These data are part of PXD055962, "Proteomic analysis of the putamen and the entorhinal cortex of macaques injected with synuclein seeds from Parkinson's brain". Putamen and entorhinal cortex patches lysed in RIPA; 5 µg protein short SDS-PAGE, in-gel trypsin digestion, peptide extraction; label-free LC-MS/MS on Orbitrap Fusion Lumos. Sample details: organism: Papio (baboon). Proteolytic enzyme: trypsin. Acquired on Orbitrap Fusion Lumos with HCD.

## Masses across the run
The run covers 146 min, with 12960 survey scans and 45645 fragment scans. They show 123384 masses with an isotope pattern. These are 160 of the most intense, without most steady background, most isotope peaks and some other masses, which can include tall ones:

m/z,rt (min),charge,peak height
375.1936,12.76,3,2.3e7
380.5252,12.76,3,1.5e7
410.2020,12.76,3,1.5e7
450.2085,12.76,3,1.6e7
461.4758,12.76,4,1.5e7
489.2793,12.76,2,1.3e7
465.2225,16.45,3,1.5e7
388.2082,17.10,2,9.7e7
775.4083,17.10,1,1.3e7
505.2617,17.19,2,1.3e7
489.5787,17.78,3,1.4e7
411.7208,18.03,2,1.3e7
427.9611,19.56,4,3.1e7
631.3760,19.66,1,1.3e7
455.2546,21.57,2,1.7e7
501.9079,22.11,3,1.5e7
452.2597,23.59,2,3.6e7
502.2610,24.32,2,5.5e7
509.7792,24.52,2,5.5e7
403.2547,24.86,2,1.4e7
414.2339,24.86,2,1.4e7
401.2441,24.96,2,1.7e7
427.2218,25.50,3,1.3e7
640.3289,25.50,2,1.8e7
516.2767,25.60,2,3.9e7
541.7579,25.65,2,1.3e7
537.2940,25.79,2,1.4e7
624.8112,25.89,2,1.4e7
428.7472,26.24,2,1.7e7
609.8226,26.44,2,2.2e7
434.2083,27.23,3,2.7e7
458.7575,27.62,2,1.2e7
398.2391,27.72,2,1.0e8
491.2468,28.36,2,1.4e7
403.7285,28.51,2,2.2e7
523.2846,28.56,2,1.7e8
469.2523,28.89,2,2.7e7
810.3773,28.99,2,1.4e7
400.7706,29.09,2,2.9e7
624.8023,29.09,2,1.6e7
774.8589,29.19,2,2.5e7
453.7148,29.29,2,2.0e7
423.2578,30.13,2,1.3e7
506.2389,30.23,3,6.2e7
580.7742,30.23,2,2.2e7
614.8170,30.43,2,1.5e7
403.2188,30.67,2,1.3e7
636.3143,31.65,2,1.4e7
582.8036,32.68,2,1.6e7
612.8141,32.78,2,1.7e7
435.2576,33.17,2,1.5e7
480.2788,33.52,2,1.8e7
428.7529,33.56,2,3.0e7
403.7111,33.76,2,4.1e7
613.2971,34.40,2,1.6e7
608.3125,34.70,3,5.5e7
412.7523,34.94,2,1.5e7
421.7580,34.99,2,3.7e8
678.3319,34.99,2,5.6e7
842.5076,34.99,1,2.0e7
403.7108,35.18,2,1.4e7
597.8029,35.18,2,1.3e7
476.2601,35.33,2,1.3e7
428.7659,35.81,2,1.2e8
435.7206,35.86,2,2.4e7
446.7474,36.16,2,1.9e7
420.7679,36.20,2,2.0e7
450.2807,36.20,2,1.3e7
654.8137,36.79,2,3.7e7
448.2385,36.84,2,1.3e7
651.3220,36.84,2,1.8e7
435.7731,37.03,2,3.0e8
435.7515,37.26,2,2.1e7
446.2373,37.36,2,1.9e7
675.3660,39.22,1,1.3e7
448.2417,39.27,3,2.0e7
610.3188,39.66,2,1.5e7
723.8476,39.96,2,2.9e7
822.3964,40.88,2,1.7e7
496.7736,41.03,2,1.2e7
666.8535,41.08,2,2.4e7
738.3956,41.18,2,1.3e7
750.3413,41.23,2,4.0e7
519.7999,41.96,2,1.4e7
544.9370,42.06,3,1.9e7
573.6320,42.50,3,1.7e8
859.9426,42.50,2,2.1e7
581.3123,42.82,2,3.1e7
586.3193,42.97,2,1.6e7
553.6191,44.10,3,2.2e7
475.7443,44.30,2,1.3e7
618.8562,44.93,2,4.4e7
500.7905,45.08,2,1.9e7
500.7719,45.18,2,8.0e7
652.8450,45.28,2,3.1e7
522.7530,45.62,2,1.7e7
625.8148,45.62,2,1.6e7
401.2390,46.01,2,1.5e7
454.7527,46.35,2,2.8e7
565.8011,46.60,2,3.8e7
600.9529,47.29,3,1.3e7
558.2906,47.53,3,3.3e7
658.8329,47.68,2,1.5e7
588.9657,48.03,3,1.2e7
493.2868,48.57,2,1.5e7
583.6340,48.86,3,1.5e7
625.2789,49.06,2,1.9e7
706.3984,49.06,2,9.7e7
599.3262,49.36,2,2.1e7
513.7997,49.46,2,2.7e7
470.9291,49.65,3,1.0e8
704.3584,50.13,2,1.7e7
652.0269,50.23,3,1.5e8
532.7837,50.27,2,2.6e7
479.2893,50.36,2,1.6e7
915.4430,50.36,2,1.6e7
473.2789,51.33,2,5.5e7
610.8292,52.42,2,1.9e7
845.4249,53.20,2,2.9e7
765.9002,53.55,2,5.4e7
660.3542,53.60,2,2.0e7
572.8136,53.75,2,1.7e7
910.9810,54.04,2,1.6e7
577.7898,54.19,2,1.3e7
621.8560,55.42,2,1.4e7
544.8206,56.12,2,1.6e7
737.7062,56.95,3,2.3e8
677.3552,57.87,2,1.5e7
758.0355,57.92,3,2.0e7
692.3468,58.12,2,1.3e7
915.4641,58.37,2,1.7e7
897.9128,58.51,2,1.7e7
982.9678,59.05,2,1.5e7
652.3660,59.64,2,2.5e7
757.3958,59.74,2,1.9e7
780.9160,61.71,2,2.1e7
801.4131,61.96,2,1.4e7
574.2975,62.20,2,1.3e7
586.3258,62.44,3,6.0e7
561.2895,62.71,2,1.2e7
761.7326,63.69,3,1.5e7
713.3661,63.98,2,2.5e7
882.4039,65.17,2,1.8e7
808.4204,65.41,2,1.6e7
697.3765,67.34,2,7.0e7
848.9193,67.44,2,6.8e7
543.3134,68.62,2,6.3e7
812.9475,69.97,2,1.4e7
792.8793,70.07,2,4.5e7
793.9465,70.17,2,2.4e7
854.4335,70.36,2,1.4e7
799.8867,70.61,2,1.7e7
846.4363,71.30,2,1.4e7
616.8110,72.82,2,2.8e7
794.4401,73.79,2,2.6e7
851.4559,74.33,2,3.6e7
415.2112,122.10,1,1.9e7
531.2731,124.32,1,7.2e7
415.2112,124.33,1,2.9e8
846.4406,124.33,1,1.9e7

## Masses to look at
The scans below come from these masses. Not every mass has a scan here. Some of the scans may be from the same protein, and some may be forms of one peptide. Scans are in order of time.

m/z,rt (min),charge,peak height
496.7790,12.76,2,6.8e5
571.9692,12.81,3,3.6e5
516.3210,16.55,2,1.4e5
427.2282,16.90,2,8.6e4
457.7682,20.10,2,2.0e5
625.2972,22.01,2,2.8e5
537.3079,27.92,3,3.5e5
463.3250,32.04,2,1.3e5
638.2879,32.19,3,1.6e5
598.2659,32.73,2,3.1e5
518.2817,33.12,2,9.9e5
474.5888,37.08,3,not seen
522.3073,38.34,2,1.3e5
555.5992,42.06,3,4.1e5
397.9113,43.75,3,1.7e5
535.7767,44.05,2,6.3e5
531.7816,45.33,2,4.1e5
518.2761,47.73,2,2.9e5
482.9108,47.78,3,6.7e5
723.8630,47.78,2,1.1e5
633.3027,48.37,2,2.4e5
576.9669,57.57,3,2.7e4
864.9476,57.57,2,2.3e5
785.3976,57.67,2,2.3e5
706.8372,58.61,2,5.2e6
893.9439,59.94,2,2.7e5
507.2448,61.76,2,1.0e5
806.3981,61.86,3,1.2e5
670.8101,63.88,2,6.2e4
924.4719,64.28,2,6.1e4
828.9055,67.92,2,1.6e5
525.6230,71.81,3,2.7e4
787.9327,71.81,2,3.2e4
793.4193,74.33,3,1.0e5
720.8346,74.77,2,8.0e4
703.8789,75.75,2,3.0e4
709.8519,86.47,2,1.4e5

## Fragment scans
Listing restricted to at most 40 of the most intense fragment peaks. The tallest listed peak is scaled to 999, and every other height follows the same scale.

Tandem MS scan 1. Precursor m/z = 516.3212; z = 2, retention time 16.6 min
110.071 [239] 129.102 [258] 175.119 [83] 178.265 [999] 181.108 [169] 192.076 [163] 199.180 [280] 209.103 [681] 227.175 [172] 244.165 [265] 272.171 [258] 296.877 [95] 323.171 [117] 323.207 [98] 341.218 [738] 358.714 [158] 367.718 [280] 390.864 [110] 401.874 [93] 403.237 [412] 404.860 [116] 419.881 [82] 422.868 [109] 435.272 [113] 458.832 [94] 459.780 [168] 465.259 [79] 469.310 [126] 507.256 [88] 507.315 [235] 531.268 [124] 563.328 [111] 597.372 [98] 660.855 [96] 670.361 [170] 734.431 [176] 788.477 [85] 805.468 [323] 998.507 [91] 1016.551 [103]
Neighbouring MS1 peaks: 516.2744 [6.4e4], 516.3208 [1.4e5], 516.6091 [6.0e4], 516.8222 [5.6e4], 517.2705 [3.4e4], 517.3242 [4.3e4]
Proposed peptide: LLAHQKPPK
Match confidence: confident, 99%
Identified fragments:
- 110.071: immonium H
- 129.102: y1-H2O
- 181.108: internal AH-CO
- 199.180: a2
- 209.103: internal AH
- 227.175: b2
- 244.165: y2
- 323.207: y3-H2O
- 341.218: y3
- 367.718: y6^2
- 403.237: y7^2
- 435.272: b4
- 459.780: y8^2
- 465.259: internal AHQK
- 469.310: y4
- 507.315: prec-H2O^2
- 563.328: b5
- 597.372: y5
- 734.431: y6
- 788.477: b7
- 805.468: y7

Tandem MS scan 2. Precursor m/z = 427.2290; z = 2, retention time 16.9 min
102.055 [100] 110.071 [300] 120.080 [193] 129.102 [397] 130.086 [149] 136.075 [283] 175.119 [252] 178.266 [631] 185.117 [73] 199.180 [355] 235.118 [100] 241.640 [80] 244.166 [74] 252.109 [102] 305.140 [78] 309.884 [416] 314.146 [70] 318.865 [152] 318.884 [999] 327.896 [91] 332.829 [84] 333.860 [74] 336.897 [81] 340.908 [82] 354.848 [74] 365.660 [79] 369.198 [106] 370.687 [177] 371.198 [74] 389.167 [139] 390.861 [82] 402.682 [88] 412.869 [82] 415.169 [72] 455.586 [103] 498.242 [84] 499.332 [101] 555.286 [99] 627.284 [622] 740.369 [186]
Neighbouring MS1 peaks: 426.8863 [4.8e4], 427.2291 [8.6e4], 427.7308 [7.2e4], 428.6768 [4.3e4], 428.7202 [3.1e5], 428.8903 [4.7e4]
Proposed peptide: LLEEHGR
Match confidence: confident, 98%
Identified fragments:
- 102.055: immonium E
- 110.071: immonium H
- 175.119: y1
- 199.180: a2
- 305.140: y5-H2O^2
- 314.146: y5^2
- 369.198: y3
- 370.687: y6^2
- 498.242: y4
- 627.284: y5
- 740.369: y6

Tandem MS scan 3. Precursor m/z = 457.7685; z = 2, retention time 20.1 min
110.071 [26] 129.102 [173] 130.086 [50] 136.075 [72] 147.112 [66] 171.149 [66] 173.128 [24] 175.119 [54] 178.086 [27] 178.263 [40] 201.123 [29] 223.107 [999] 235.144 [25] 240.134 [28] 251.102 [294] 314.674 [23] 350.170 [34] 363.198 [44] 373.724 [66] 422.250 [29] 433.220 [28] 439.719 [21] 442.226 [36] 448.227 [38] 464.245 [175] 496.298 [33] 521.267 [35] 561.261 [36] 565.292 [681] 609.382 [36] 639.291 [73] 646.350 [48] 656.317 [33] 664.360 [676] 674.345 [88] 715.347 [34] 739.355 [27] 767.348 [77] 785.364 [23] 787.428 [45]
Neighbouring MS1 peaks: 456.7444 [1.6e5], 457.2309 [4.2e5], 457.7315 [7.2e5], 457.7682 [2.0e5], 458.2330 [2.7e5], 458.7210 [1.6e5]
Proposed peptide: APHLAHLR
Match confidence: fairly confident, 90%
Identified fragments:
- 110.071: immonium H
- 175.119: y1
- 373.724: y6^2
- 422.250: y7^2
- 496.298: y4
- 609.382: y5
Looks chimeric with: SYVTTSTR, charge 2, m/z 457.73; its peaks: b2 251.102, b3 350.170, y3 363.198, y4 464.245, y5 565.292, y6 664.360

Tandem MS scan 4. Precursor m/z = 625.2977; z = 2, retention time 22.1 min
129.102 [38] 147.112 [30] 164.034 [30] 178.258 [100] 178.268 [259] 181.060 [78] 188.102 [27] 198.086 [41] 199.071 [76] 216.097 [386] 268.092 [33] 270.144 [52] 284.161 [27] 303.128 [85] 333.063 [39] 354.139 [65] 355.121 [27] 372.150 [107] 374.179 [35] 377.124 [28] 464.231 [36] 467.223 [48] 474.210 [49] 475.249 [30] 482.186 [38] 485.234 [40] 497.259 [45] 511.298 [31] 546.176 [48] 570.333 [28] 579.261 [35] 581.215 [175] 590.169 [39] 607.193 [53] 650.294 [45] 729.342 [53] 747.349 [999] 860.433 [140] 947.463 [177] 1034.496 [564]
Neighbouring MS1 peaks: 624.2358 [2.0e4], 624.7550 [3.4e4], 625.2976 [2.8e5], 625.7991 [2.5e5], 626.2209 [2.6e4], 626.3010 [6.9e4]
Proposed peptide: SQSSLPADDTTK
Match confidence: confident, 99%
Identified fragments:
- 129.102: y1-H2O
- 147.112: y1
- 188.102: a2
- 198.086: b2-H2O
- 199.071: b2-NH3
- 216.097: b2
- 303.128: b3
- 372.150: b4-H2O
- 374.179: y7^2
- 464.231: y4
- 485.234: b5-H2O
- 579.261: y5
- 650.294: y6
- 729.342: y7-H2O
- 747.349: y7
- 860.433: y8
- 947.463: y9
- 1034.496: y10

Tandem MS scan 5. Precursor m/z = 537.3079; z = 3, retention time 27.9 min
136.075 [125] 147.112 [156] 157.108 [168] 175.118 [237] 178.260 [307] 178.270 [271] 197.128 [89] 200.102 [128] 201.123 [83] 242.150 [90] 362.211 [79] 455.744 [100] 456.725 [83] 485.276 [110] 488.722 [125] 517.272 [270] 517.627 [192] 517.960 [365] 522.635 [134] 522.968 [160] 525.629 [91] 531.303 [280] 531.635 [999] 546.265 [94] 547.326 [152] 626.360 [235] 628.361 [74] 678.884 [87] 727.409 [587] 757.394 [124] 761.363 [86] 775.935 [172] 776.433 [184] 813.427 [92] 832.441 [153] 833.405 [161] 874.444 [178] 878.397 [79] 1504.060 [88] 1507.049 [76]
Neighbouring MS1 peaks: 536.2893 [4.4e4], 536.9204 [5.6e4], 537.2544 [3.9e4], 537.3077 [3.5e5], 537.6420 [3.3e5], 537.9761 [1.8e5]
Proposed peptide: RPTLSAPLTRPTSGR
Match confidence: confident, 99%
Identified fragments:
- 157.108: y1-H2O
- 175.118: y1
- 201.123: internal LS
- 362.211: b7^2
- 485.276: y14^3
- 517.272: y5
- 531.303: prec-H2O^3
- 531.635: prec-NH3^3
- 547.326: b10^2
- 626.360: b6
- 628.361: y12^2
- 678.884: y13^2
- 727.409: y14^2
- 757.394: y7-NH3

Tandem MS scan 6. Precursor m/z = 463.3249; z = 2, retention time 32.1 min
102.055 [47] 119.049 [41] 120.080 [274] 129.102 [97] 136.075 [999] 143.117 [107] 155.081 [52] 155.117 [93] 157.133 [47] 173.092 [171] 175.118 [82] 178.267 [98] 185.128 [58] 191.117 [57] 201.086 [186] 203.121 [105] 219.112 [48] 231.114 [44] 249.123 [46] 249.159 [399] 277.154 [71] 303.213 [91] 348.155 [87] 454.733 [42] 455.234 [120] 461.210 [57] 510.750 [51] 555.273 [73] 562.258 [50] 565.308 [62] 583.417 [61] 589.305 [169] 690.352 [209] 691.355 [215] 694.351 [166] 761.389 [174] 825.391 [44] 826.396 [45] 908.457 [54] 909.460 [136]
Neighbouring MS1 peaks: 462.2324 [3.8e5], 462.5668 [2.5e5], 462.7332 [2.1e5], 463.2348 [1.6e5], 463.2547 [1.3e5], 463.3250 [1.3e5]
Proposed peptide: ITKPLLLK
Match confidence: tentative, 60%
Alternative assignments: another sequence or form [tentative, 40%]
Identified fragments:
- 129.102: y1-H2O
- 583.417: y5
Looks chimeric with: YLAEFATGNDRK, charge 3, m/z 462.23; its peaks: b2 277.154, y2 303.213, y5 589.305, y6 690.352, y7 761.389, y8 908.457

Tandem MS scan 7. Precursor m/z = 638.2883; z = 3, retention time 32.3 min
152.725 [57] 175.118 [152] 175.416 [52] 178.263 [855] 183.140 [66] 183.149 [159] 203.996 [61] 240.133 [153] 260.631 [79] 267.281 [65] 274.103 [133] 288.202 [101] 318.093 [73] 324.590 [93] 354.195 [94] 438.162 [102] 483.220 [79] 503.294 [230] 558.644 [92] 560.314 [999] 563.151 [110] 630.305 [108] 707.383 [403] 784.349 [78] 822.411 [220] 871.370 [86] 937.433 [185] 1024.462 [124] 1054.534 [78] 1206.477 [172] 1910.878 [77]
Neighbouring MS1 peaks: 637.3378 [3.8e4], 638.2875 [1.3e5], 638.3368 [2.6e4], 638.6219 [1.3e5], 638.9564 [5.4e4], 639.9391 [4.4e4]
Proposed peptide: EKQDTAESSDDFGSQLR
Match confidence: confident, 99%
Identified fragments:
- 175.118: y1
- 240.133: b2-H2O
- 288.202: y2
- 318.093: internal SDD
- 354.195: y6^2
- 483.220: b4-H2O
- 503.294: y4
- 560.314: y5
- 707.383: y6
- 784.349: b7-H2O
- 822.411: y7
- 871.370: b8-H2O
- 937.433: y8
- 1024.462: y9
- 1206.477: b11

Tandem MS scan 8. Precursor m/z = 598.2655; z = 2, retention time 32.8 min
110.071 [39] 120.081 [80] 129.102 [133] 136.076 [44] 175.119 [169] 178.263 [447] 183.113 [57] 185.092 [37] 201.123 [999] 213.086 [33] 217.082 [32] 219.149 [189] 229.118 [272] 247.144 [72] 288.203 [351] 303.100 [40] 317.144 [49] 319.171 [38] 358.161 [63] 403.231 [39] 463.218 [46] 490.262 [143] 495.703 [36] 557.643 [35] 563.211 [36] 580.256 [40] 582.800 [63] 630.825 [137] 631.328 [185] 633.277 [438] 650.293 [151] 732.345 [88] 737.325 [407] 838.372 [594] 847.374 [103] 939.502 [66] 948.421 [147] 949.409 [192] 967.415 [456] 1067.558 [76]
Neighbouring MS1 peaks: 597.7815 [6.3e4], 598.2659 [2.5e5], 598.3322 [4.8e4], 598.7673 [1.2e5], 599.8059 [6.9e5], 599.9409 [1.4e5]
Proposed peptide: DLETSC(+57.02)SDIR
Match confidence: confident, 99%
Identified fragments:
- 175.119: y1
- 201.123: a2
- 229.118: b2
- 288.203: y2
- 358.161: b3
- 403.231: y3
- 490.262: y4
- 650.293: y5
- 737.325: y6
- 838.372: y7
- 949.409: y8-H2O
- 967.415: y8

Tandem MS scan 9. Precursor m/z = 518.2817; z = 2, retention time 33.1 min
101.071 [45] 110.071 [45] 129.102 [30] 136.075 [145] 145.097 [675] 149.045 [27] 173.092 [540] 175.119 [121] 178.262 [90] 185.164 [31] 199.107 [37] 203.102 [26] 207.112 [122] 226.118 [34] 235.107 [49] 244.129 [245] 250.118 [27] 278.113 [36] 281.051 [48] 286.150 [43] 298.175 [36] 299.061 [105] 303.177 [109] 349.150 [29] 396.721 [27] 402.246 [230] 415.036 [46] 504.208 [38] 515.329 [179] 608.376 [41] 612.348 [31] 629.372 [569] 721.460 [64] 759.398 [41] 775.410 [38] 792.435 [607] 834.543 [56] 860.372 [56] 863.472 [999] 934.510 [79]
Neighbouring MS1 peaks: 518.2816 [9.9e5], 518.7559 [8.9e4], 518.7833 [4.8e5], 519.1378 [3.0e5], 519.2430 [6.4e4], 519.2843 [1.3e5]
Proposed peptide: TAAYNLVQR
Match confidence: confident, 99%
Identified fragments:
- 101.071: immonium Q
- 136.075: immonium Y
- 145.097: a2
- 173.092: b2
- 175.119: y1
- 207.112: internal AY-CO
- 226.118: b3-H2O
- 235.107: internal AY
- 244.129: b3
- 250.118: internal YN-CO
- 278.113: internal YN
- 286.150: y2-NH3
- 303.177: y2
- 349.150: internal AYN
- 396.721: y6^2
- 402.246: y3
- 504.208: b5-NH3
- 515.329: y4
- 612.348: y5-NH3
- 629.372: y5
- 775.410: y6-NH3
- 792.435: y6
- 863.472: y7
- 934.510: y8

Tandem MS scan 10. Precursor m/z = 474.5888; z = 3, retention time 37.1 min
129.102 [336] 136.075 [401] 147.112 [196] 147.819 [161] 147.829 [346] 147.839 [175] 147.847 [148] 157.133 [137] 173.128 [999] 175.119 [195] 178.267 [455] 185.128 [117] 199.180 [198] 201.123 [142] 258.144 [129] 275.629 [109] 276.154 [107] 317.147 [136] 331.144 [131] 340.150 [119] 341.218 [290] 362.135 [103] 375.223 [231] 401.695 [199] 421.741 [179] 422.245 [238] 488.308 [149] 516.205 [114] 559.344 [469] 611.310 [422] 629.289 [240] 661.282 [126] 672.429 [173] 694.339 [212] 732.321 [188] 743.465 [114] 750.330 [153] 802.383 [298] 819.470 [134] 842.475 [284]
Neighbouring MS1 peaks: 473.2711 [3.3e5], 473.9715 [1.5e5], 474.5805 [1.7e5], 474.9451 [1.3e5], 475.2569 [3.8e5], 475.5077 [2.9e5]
Proposed peptide: EHHFQAIALVEK
Match confidence: confident, 99%
Identified fragments:
- 129.102: y1-H2O
- 147.112: y1
- 258.144: y2-H2O
- 276.154: y2
- 331.144: b5-H2O^2
- 340.150: b5^2
- 375.223: y3
- 488.308: y4
- 559.344: y5
- 661.282: b5-H2O
- 672.429: y6
- 732.321: b6-H2O
- 743.465: y7
- 750.330: b6

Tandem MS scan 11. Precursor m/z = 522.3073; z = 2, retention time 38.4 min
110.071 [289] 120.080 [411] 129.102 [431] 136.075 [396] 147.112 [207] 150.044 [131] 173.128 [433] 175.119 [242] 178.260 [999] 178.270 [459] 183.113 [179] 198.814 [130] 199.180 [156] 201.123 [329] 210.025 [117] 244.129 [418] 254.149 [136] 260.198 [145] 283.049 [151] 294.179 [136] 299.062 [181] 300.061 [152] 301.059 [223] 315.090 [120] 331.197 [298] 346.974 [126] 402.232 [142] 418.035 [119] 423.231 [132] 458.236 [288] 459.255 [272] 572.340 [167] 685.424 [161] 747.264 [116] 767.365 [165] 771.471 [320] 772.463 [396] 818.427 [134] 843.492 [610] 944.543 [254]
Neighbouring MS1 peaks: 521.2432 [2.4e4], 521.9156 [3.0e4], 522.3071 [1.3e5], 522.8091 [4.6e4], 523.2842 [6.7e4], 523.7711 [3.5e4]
Proposed peptide: VTASLLGAPSK
Match confidence: confident, 99%
Identified fragments:
- 129.102: y1-H2O
- 147.112: y1
- 173.128: a2
- 183.113: b2-H2O
- 201.123: b2
- 254.149: b3-H2O
- 331.197: y3
- 402.232: y4
- 459.255: y5
- 572.340: y6
- 685.424: y7
- 772.463: y8
- 843.492: y9
- 944.543: y10

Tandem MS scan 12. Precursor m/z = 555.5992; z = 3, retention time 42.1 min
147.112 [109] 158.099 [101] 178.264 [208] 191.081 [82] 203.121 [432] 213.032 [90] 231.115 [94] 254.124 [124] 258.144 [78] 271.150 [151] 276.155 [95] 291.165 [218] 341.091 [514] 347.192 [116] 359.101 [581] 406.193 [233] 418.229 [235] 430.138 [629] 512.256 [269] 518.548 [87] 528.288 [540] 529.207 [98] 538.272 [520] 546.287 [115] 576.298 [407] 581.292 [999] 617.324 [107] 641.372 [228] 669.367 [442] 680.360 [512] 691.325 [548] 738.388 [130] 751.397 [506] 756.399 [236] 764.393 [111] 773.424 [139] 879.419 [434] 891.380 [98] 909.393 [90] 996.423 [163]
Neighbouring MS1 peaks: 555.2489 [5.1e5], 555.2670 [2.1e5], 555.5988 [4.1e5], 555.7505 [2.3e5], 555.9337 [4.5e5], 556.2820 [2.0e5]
Proposed peptide: NRPTSISW(+31.99)DGLDSGK
Match confidence: fairly confident, 90%
Identified fragments:
- 147.112: y1
- 254.124: b2-NH3
- 271.150: b2
- 291.165: y3
- 406.193: y4
- 538.272: b5-H2O
- 576.298: y6
- 641.372: a6
- 669.367: b6
- 691.325: y7
- 738.388: b7-H2O
- 756.399: b7
- 891.380: y8-H2O
- 909.393: y8
- 996.423: y9

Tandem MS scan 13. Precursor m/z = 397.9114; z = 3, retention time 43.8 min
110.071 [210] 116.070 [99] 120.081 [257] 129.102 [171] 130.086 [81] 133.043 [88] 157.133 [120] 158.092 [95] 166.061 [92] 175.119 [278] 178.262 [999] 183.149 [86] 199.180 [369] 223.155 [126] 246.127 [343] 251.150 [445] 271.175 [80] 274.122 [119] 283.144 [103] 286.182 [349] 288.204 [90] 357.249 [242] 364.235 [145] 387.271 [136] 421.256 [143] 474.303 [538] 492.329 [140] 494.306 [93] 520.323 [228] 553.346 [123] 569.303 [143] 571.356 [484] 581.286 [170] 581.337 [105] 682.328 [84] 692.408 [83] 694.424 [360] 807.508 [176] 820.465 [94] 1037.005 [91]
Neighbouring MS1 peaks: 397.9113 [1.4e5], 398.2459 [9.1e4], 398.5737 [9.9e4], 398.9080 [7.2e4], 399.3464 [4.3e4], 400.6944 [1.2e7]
Proposed peptide: LHLGVTPSVIR
Match confidence: confident, 99%
Identified fragments:
- 110.071: immonium H
- 158.092: y1-NH3
- 175.119: y1
- 223.155: a2
- 251.150: b2
- 271.175: y2-NH3
- 286.182: y5^2
- 288.204: y2
- 364.235: b3
- 387.271: y3
- 421.256: b4
- 474.303: y4
- 492.329: a5
- 520.323: b5
- 553.346: y5-H2O
- 571.356: y5

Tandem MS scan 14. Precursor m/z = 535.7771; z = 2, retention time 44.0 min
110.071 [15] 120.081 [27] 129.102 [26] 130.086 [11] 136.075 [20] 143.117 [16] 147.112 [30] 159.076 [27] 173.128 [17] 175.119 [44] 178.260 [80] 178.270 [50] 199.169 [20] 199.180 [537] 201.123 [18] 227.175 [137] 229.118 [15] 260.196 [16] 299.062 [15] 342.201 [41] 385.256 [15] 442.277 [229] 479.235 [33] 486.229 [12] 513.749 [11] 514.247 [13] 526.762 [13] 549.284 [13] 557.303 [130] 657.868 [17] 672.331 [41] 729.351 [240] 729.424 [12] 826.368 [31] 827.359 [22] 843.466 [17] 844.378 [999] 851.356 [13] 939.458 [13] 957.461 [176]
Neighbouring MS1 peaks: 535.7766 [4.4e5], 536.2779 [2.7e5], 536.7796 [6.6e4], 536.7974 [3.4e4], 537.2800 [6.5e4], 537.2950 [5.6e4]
Proposed peptide: LLDGDDGPLR
Match confidence: confident, 99%
Identified fragments:
- 175.119: y1
- 199.180: a2
- 201.123: internal LD-CO
- 227.175: b2
- 229.118: internal LD
- 342.201: b3
- 385.256: y3
- 442.277: y4
- 479.235: y9^2
- 514.247: b5
- 557.303: y5
- 672.331: y6
- 729.351: y7
- 826.368: y8-H2O
- 827.359: y8-NH3
- 844.378: y8
- 939.458: y9-H2O
- 957.461: y9

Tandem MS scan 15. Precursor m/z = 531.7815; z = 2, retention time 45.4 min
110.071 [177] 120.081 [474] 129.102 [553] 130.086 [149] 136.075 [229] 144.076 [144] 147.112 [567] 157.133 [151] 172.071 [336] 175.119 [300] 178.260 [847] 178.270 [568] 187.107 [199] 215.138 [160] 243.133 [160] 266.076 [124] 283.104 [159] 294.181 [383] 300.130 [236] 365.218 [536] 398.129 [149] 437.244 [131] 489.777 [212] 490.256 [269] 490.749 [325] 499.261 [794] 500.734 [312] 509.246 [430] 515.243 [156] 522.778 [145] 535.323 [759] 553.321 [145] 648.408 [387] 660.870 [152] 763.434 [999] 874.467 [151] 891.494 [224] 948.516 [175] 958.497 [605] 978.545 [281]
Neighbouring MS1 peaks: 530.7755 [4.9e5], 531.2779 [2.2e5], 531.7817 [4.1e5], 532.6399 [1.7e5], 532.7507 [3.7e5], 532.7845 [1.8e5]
Proposed peptide: NGQDLGIAFK
Match confidence: confident, 99%
Identified fragments:
- 120.081: immonium F
- 129.102: y1-H2O
- 130.086: y1-NH3
- 144.076: a2
- 147.112: y1
- 172.071: b2
- 283.104: b3-NH3
- 294.181: y2
- 300.130: b3
- 365.218: y3
- 398.129: b4-NH3
- 437.244: y8-H2O^2
- 522.778: prec-H2O^2
- 535.323: y5
- 648.408: y6
- 763.434: y7
- 874.467: y8-NH3
- 891.494: y8
- 948.516: y9

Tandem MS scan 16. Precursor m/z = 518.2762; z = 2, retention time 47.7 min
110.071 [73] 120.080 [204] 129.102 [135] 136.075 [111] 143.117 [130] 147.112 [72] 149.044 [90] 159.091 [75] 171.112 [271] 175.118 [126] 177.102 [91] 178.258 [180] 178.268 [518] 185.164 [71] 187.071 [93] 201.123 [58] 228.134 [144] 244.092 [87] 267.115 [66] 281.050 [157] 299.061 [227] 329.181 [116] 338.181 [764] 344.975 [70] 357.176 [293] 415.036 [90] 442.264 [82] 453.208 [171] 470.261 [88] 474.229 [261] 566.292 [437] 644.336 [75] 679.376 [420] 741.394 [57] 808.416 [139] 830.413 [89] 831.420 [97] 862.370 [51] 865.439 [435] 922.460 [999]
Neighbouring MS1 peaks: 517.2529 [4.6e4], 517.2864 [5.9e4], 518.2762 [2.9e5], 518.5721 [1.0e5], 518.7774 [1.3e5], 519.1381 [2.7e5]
Proposed peptide: LGGEILDYR
Match confidence: confident, 99%
Identified fragments:
- 136.075: immonium Y
- 143.117: a2
- 171.112: b2
- 175.118: y1
- 187.071: internal GE
- 228.134: b3
- 244.092: internal GGE
- 329.181: a4
- 338.181: y2
- 357.176: b4
- 442.264: a5
- 453.208: y3
- 470.261: b5
- 566.292: y4
- 679.376: y5
- 808.416: y6
- 865.439: y7
- 922.460: y8

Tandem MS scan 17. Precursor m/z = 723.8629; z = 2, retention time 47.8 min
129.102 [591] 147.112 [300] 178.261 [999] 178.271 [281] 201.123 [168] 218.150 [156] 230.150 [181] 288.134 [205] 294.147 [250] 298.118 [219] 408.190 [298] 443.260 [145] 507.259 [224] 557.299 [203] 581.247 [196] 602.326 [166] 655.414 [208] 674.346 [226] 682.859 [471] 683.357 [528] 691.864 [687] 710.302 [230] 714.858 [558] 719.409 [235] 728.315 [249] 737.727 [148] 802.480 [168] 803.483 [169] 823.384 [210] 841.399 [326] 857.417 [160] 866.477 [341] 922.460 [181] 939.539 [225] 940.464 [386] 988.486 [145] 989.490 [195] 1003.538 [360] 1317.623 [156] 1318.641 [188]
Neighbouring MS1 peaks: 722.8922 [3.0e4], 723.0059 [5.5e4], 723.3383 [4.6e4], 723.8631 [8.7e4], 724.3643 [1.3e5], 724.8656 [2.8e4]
Proposed peptide: EWQHFLVVNM(+15.99)K
Match confidence: confident, 99%
Identified fragments:
- 129.102: y1-H2O
- 147.112: y1
- 230.150: y2-CH4SO
- 288.134: a2
- 294.147: y2
- 298.118: b2-H2O
- 408.190: y3
- 443.260: y4-CH4SO
- 507.259: y4
- 581.247: b4
- 655.414: y6-CH4SO
- 691.864: prec-CH4SO^2
- 710.302: b5-H2O
- 714.858: prec-H2O^2
- 719.409: y6
- 728.315: b5
- 802.480: y7-CH4SO
- 803.483: y7-CH4SO M+1
- 823.384: b6-H2O
- 841.399: b6
- 866.477: y7
- 922.460: b7-H2O
- 939.539: y8-CH4SO
- 940.464: b7
- 1003.538: y8

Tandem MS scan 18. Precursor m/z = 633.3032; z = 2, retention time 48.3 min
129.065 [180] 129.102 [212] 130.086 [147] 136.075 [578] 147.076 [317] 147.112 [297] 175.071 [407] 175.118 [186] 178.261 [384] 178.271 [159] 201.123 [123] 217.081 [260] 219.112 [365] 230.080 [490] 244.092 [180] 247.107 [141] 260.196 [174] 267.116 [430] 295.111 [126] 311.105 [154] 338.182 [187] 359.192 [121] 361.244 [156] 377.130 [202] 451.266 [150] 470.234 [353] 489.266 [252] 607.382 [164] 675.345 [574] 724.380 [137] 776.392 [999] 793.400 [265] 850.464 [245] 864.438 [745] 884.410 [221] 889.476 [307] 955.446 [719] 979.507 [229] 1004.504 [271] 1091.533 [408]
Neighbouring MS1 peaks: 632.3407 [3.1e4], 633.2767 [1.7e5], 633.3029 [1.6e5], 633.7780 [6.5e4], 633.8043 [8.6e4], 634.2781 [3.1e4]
Proposed peptide: SSSDLTWDNLK
Match confidence: confident, 99%
Identified fragments:
- 129.102: y1-H2O
- 130.086: y1-NH3
- 147.076: a2
- 147.112: y1
- 175.071: b2
- 244.092: b3-H2O
- 260.196: y2
- 377.130: b4
- 489.266: y4
- 675.345: y5
- 776.392: y6
- 889.476: y7
- 1004.504: y8
- 1091.533: y9
Looks chimeric with: YM(+15.99)AC(+57.02)C(+57.02)LLYR, charge 2, m/z 633.28; its peaks: y1 175.118, b2 311.105, y2 338.182, y3 451.266, y5 724.380, y6 884.410, y7 955.446

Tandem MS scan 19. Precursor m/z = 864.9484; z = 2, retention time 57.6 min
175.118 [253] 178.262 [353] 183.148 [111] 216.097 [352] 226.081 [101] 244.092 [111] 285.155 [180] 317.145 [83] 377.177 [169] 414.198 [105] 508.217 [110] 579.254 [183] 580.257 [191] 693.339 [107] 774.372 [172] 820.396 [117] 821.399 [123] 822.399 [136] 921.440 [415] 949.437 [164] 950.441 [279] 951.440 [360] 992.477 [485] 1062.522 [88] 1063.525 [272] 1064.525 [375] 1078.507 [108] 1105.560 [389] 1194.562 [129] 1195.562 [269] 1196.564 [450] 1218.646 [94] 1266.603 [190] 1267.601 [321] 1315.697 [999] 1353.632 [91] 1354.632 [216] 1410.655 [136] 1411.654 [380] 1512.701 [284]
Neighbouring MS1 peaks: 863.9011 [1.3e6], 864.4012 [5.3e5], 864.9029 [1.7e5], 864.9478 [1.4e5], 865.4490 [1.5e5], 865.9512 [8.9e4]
Proposed peptide: VANEPILAFTQGSPER
Match confidence: confident, 99%
Identified fragments:
- 175.118: y1
- 285.155: b3
- 414.198: b4
- 774.372: y7
- 921.440: y8
- 992.477: y9
- 1105.560: y10
- 1218.646: y11
- 1315.697: y12

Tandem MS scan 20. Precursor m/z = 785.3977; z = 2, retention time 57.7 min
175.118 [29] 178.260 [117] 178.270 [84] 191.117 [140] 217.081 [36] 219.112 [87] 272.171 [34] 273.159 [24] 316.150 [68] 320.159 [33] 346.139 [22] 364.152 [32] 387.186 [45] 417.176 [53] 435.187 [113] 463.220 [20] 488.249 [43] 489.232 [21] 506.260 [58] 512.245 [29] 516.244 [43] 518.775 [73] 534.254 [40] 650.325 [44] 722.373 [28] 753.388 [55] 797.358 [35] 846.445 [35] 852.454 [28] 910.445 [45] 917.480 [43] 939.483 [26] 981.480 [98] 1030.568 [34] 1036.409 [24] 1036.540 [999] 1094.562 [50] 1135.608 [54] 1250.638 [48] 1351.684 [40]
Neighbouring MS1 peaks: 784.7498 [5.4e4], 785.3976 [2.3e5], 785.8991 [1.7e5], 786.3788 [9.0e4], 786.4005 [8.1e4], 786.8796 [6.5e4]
Proposed peptide: AFTDVPSVQIYSSR
Match confidence: confident, 99%
Identified fragments:
- 175.118: y1
- 191.117: a2
- 217.081: internal TD
- 219.112: b2
- 316.150: internal TDV
- 320.159: b3
- 346.139: internal FTD-H2O
- 364.152: internal FTD
- 417.176: b4-H2O
- 435.187: b4
- 463.220: internal FTDV
- 506.260: a5
- 512.245: y4
- 516.244: b5-H2O
- 518.775: y9^2
- 534.254: b5
- 753.388: y6
- 852.454: y7
- 939.483: y8
- 1036.540: y9
- 1135.608: y10
- 1250.638: y11
- 1351.684: y12

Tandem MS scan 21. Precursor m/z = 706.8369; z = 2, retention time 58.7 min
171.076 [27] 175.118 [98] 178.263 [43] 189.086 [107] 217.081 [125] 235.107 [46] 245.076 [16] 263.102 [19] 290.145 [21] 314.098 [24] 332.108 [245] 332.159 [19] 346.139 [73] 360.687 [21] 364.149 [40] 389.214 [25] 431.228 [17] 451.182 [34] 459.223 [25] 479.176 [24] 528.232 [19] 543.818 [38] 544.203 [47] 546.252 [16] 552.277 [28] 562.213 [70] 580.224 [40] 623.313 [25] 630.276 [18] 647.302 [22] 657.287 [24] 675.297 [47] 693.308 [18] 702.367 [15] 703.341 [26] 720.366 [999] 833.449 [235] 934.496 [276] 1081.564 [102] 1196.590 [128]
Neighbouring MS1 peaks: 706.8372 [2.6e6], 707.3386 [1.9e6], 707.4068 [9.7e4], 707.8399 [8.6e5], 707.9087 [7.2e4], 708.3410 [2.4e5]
Proposed peptide: SEDFTLPAYVDR
Match confidence: confident, 99%
Identified fragments:
- 175.118: y1
- 189.086: a2
- 217.081: b2
- 235.107: internal AY
- 245.076: internal ED
- 263.102: internal DF
- 290.145: y2
- 314.098: b3-H2O
- 332.108: b3
- 332.159: internal PAY
- 346.139: internal DFT-H2O
- 360.687: y6^2
- 364.149: internal DFT
- 389.214: y3
- 431.228: internal PAYV
- 451.182: a4
- 479.176: b4
- 546.252: internal PAYVD
- 552.277: y4
- 562.213: b5-H2O
- 580.224: b5
- 623.313: y5
- 675.297: b6-H2O
- 693.308: b6
- 703.341: y6-NH3
- 720.366: y6
- 833.449: y7
- 934.496: y8
- 1081.564: y9
- 1196.590: y10

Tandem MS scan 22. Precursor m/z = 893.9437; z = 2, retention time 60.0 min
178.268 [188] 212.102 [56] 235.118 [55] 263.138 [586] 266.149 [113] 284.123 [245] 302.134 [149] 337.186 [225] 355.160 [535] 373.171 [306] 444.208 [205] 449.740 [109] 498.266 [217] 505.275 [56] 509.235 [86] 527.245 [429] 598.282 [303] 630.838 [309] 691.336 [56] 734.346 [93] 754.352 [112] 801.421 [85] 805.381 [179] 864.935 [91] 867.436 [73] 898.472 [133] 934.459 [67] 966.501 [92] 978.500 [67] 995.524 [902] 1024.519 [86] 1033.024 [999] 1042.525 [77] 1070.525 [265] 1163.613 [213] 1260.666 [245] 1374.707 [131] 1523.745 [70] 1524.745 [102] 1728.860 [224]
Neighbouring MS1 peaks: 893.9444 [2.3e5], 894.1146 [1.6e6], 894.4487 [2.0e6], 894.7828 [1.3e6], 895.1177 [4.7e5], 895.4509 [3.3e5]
Proposed peptide: GPAPGPGHERAALESPSR picked at isotope +1
Match confidence: tentative, 45%
Alternative assignments: another sequence or form [tentative, 55%]
Identified fragments:
- 864.935: y17^2
- 1524.745: b16
- 1728.860: y17

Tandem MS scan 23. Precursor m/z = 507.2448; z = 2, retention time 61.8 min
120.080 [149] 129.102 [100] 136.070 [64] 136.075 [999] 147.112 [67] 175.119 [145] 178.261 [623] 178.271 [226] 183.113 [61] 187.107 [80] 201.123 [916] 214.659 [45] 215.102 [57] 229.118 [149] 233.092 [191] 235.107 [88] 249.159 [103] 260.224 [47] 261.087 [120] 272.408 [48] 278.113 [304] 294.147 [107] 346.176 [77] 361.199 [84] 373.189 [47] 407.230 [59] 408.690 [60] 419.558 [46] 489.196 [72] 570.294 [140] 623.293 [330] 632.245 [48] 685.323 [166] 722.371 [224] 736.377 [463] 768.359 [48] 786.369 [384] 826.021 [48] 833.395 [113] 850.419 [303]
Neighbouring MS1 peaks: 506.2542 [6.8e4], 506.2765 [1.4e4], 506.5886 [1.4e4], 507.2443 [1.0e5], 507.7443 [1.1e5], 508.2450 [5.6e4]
Proposed peptide: YNLDFWR
Match confidence: confident, 99%
Identified fragments:
- 120.080: immonium F
- 136.075: immonium Y
- 175.119: y1
- 201.123: internal LD-CO
- 229.118: internal LD
- 261.087: b2-NH3
- 278.113: b2
- 361.199: y2
- 373.189: b3-H2O
- 489.196: b4-NH3
- 623.293: y4
- 736.377: y5
- 833.395: y6-NH3
- 850.419: y6

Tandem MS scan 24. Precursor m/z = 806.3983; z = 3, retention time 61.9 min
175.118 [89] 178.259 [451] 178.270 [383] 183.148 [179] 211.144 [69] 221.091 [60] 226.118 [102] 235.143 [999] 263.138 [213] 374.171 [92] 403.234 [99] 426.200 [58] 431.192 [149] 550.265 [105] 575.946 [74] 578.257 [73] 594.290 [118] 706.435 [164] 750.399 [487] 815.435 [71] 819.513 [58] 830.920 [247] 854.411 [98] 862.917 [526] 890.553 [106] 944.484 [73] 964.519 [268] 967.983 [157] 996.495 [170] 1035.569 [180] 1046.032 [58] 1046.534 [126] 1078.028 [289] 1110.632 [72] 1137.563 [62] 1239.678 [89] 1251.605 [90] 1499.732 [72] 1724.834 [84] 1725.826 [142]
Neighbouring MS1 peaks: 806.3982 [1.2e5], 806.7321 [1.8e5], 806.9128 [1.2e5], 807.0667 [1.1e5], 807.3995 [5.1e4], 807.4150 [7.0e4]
Proposed peptide: YVYGPLPQTFDKEWVAM(+15.99)QTK
Match confidence: fairly confident, 90%
Identified fragments:
- 183.148: internal PL-CO
- 211.144: internal PL
- 221.091: internal YG
- 226.118: internal PQ
- 235.143: a2
- 263.138: b2
- 426.200: b3
- 594.290: y5
- 815.435: y7-CH4SO
- 854.411: b14-NH3^2
- 862.917: b14^2
- 944.484: y8-CH4SO
- 967.983: y16^2
- 996.495: y17^2
- 1046.032: y18-CH4SO^2
- 1046.534: y18-CH4SO^2 M+1
- 1078.028: y18^2
- 1251.605: y10
- 1724.834: b14
- 1725.826: b14 M+1

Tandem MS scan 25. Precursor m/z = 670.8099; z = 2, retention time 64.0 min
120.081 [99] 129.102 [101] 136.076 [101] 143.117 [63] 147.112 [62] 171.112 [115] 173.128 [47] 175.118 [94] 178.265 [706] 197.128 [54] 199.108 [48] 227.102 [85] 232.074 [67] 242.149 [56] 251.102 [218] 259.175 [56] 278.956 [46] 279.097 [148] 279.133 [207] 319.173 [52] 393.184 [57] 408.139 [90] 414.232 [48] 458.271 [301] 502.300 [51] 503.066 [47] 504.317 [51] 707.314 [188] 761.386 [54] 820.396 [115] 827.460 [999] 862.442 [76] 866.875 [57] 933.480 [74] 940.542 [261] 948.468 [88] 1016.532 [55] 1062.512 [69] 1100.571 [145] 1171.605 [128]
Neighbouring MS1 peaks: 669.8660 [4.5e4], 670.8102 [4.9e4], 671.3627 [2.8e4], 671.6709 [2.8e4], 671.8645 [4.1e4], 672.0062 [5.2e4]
Proposed peptide: DYELLC(+57.02)LDGSR
Match confidence: confident, 99%
Identified fragments:
- 136.076: immonium Y
- 175.118: y1
- 251.102: a2
- 279.097: b2
- 319.173: y3
- 408.139: b3
- 707.314: y6
- 820.396: y7
- 933.480: y8
- 1062.512: y9
Looks chimeric with: VAAC(+57.02)LPIDDVLR, charge 2, m/z 671.36; its peaks: b2 171.112, b3 242.149, y4 502.300, y7 827.460, y8 940.542, y9 1100.571, y10 1171.605

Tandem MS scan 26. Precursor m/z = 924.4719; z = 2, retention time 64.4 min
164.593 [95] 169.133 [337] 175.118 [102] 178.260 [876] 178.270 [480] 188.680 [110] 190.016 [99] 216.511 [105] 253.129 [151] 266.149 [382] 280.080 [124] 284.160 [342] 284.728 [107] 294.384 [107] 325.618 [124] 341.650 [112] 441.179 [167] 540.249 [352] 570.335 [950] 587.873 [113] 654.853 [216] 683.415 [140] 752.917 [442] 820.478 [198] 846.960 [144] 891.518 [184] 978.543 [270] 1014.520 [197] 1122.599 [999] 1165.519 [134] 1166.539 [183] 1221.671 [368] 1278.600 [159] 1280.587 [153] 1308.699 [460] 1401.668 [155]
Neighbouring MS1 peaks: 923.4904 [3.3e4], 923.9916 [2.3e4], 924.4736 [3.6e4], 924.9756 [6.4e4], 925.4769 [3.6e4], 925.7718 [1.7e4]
Proposed peptide: C(+39.99)SLPVSVGSSAHLPQGLR
Match confidence: leaning, 70%
Alternative assignments: another sequence or form [doubtful, 30%]
Identified fragments:
- 175.118: y1
- 266.149: internal PVS-H2O
- 284.160: internal PVS
- 441.179: b4
- 540.249: b5
- 570.335: y5
- 654.853: y13^2
- 683.415: y6
- 752.917: y15^2
- 820.478: y7
- 891.518: y8
- 978.543: y9
- 1122.599: y11
- 1165.519: b12
- 1221.671: y12
- 1278.600: b13
- 1308.699: y13

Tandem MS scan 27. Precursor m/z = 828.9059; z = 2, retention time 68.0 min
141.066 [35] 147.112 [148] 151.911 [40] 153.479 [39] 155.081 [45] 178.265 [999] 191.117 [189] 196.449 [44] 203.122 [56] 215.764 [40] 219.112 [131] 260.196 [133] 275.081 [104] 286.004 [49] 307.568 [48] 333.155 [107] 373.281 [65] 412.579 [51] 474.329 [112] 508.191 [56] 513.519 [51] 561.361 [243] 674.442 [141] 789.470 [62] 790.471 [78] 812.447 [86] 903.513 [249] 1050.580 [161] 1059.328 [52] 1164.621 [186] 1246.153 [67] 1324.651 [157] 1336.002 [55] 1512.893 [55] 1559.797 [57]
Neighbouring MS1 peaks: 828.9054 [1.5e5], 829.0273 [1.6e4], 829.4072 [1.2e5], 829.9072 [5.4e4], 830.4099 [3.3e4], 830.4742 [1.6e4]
Proposed peptide: FANC(+57.02)NFNDISTLLK
Match confidence: confident, 99%
Identified fragments:
- 147.112: y1
- 191.117: a2
- 219.112: b2
- 260.196: y2
- 275.081: internal NC(+57.02)
- 333.155: b3
- 373.281: y3
- 474.329: y4
- 561.361: y5
- 674.442: y6
- 789.470: y7
- 903.513: y8
- 1050.580: y9
- 1164.621: y10
- 1324.651: y11

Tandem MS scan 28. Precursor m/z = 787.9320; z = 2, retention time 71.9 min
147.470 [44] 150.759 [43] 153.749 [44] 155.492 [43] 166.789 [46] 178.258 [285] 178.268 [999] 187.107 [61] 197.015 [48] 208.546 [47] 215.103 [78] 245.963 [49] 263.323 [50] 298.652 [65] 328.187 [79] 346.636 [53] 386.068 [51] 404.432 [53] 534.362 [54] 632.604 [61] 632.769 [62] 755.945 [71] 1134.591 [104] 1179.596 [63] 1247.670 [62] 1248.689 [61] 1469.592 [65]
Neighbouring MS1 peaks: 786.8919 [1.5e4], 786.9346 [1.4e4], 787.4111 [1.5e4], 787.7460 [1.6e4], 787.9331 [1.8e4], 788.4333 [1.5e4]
Proposed peptide: DVILGLEYLHFQK
Match confidence: fairly confident, 90%
Identified fragments:
- 187.107: a2
- 215.103: b2
- 328.187: b3
- 1134.591: y9
- 1247.670: y10

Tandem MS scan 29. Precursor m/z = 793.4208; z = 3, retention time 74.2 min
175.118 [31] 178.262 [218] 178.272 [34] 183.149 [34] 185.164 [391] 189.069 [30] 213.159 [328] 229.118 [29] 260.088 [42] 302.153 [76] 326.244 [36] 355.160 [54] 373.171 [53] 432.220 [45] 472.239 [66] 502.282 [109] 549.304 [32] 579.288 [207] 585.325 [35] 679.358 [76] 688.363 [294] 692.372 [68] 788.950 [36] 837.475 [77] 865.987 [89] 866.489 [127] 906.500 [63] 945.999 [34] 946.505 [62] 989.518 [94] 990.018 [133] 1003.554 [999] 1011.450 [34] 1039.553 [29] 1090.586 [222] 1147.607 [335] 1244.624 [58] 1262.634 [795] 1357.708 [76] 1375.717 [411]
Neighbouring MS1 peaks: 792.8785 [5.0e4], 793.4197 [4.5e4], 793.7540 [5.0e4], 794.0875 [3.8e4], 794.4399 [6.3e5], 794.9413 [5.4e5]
Proposed peptide: MGLVSC(+57.02)GPPPELPLAQVFGRPR
Match confidence: fairly confident, 90%
Identified fragments:
- 175.118: y1
- 189.069: b2
- 302.153: b3
- 788.950: y14^2
- 837.475: y15^2
- 865.987: y16^2
- 866.489: y16^2 M+1
- 945.999: y17^2
- 946.505: y17^2 M+1
- 989.518: y18^2
- 990.018: y18^2 M+1

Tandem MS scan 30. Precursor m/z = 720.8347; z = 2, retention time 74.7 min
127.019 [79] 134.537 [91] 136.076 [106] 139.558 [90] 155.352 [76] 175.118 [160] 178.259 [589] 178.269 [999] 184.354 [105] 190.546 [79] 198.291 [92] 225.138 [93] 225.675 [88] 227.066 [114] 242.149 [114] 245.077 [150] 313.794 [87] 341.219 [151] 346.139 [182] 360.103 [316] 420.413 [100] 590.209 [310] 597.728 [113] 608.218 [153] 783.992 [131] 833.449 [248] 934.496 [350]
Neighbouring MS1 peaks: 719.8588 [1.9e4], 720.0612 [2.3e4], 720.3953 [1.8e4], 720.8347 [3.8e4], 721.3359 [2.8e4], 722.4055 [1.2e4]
Proposed peptide: (+27.99)-SEDFTLPAYVDR
Match confidence: tentative, 40%
Alternative assignments: another sequence or form [tentative, 60%]
Identified fragments:
- 136.076: immonium Y
- 175.118: y1
- 227.066: b2-H2O
- 245.077: b2
- 360.103: b3
- 590.209: b5-H2O
- 608.218: b5
- 833.449: y7
- 934.496: y8

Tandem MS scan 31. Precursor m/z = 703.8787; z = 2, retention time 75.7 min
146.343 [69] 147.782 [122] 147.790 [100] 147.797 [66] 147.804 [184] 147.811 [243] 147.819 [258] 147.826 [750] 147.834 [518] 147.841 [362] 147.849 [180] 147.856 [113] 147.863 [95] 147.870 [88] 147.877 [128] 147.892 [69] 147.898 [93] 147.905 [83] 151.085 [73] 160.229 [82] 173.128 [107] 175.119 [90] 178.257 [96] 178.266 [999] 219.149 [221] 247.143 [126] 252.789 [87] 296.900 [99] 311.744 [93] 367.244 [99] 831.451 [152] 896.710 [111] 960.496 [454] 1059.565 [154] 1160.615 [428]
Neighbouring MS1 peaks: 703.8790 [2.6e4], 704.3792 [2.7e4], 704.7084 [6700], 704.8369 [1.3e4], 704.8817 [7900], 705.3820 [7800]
Proposed peptide: FVTVEELLETAR
Match confidence: fairly confident, 90%
Identified fragments:
- 175.119: y1
- 219.149: a2
- 247.143: b2
- 831.451: y7
- 960.496: y8
- 1059.565: y9
- 1160.615: y10

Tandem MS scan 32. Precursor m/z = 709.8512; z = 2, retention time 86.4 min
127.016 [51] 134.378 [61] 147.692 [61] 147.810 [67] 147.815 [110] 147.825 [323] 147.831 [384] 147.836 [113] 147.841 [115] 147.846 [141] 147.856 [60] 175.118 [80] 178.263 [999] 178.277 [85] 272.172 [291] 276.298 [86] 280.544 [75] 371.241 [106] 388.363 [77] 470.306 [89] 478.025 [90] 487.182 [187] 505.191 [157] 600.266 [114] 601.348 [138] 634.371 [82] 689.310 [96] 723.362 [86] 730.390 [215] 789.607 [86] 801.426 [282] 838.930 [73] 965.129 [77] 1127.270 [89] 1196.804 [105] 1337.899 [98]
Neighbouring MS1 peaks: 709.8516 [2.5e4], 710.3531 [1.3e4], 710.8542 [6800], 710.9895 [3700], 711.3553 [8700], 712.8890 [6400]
Proposed peptide: (-17.03)-QYETLAEMVVPR
Match confidence: confident, 99%
Identified fragments:
- 175.118: y1
- 272.172: y2
- 371.241: y3
- 470.306: y4
- 487.182: b4-H2O
- 505.191: b4
- 600.266: b5-H2O
- 601.348: y5
- 689.310: b6
- 730.390: y6
- 801.426: y7

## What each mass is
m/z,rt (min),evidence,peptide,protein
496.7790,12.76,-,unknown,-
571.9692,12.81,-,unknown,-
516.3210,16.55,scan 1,LLAHQKPPK,PFKL
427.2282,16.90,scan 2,LLEEHGR,ALDH4A1
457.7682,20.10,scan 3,APHLAHLR,ACAT2
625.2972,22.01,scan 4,SQSSLPADDTTK,AK5
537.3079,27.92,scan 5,RPTLSAPLTRPTSGR,DNM3
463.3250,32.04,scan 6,ITKPLLLK (uncertain),"CPNE6, if the peptide is right"
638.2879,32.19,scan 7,EKQDTAESSDDFGSQLR,Protein bassoon (A0A096NDF4)
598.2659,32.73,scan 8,DLETSC(+57.02)SDIR,DCTN1
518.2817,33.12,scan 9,TAAYNLVQR,PFKL
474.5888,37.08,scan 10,EHHFQAIALVEK,AKR7A2
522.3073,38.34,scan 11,VTASLLGAPSK,CDC42BPB
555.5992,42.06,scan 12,NRPTSISW(+31.99)DGLDSGK,PEBP1
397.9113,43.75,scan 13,LHLGVTPSVIR,TPP1
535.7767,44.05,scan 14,LLDGDDGPLR,CPNE6
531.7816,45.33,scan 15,NGQDLGIAFK,HNRNPU
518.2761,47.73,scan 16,LGGEILDYR,ABLIM2
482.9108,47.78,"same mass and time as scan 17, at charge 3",EWQHFLVVNM(+15.99)K,PEBP1
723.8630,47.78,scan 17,EWQHFLVVNM(+15.99)K,PEBP1
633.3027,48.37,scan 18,SSSDLTWDNLK,Serotransferrin (A0A8I5MY54)
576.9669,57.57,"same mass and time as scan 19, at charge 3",VANEPILAFTQGSPER,ALDH4A1
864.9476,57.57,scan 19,VANEPILAFTQGSPER,ALDH4A1
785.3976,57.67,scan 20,AFTDVPSVQIYSSR,CLASP2
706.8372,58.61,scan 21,SEDFTLPAYVDR,"Cytochrome c oxidase subunit 4 isoform 1, mitochondrial (A0A8I5NLI3)"
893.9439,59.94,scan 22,GPAPGPGHERAALESPSR picked at isotope +1 (only a guess),"SBF1, if the peptide is right"
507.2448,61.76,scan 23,YNLDFWR,GFUS
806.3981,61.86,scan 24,YVYGPLPQTFDKEWVAM(+15.99)QTK,"Cytochrome c oxidase subunit 4 isoform 1, mitochondrial (A0A8I5NLI3)"
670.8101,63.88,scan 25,DYELLC(+57.02)LDGSR,Serotransferrin (A0A8I5MY54)
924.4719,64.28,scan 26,C(+39.99)SLPVSVGSSAHLPQGLR (uncertain),"ABLIM2, if the peptide is right"
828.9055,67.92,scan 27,FANC(+57.02)NFNDISTLLK,CD59
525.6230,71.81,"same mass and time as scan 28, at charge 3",DVILGLEYLHFQK,CAMKK1
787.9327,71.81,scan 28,DVILGLEYLHFQK,CAMKK1
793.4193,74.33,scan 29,MGLVSC(+57.02)GPPPELPLAQVFGRPR,BCAN
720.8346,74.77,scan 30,(+27.99)-SEDFTLPAYVDR (only a guess),"Cytochrome c oxidase subunit 4 isoform 1, mitochondrial (A0A8I5NLI3), if the peptide is right"
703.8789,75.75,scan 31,FVTVEELLETAR,TCP11L1
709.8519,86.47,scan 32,(-17.03)-QYETLAEMVVPR,ATP6V1C1

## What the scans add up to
- Scans 1 and 9: 2 peptides of ATP-dependent 6-phosphofructokinase (PFKL, A0A096NIG0, Papio anubis). These scans cover residues 100-108 and 387-395 of its 780 residues.
- Scans 2 and 19: 2 peptides of Multifunctional fusion protein (ALDH4A1, A0A2I3MQP5, Papio anubis). These scans cover residues 32-47 and 368-374 of its 563 residues.
- Scans 12 and 17: 2 peptides of Phosphatidylethanolamine-binding protein 1 (PEBP1, A0A2I3LVY0, Papio anubis). These scans cover residues 48-62 and 83-93 of its 187 residues.
- Scans 18 and 25: 2 peptides of Serotransferrin (TF, A0A8I5MY54, Papio anubis). These scans cover residues 644-654 and 767-777 of its 891 residues.
- Scans 21 and 24: 2 peptides of Cytochrome c oxidase subunit 4 isoform 1, mitochondrial (A0A8I5NLI3, Papio anubis). These scans cover residues 156-167 and 250-269 of its 341 residues. Scan 30 may belong here too.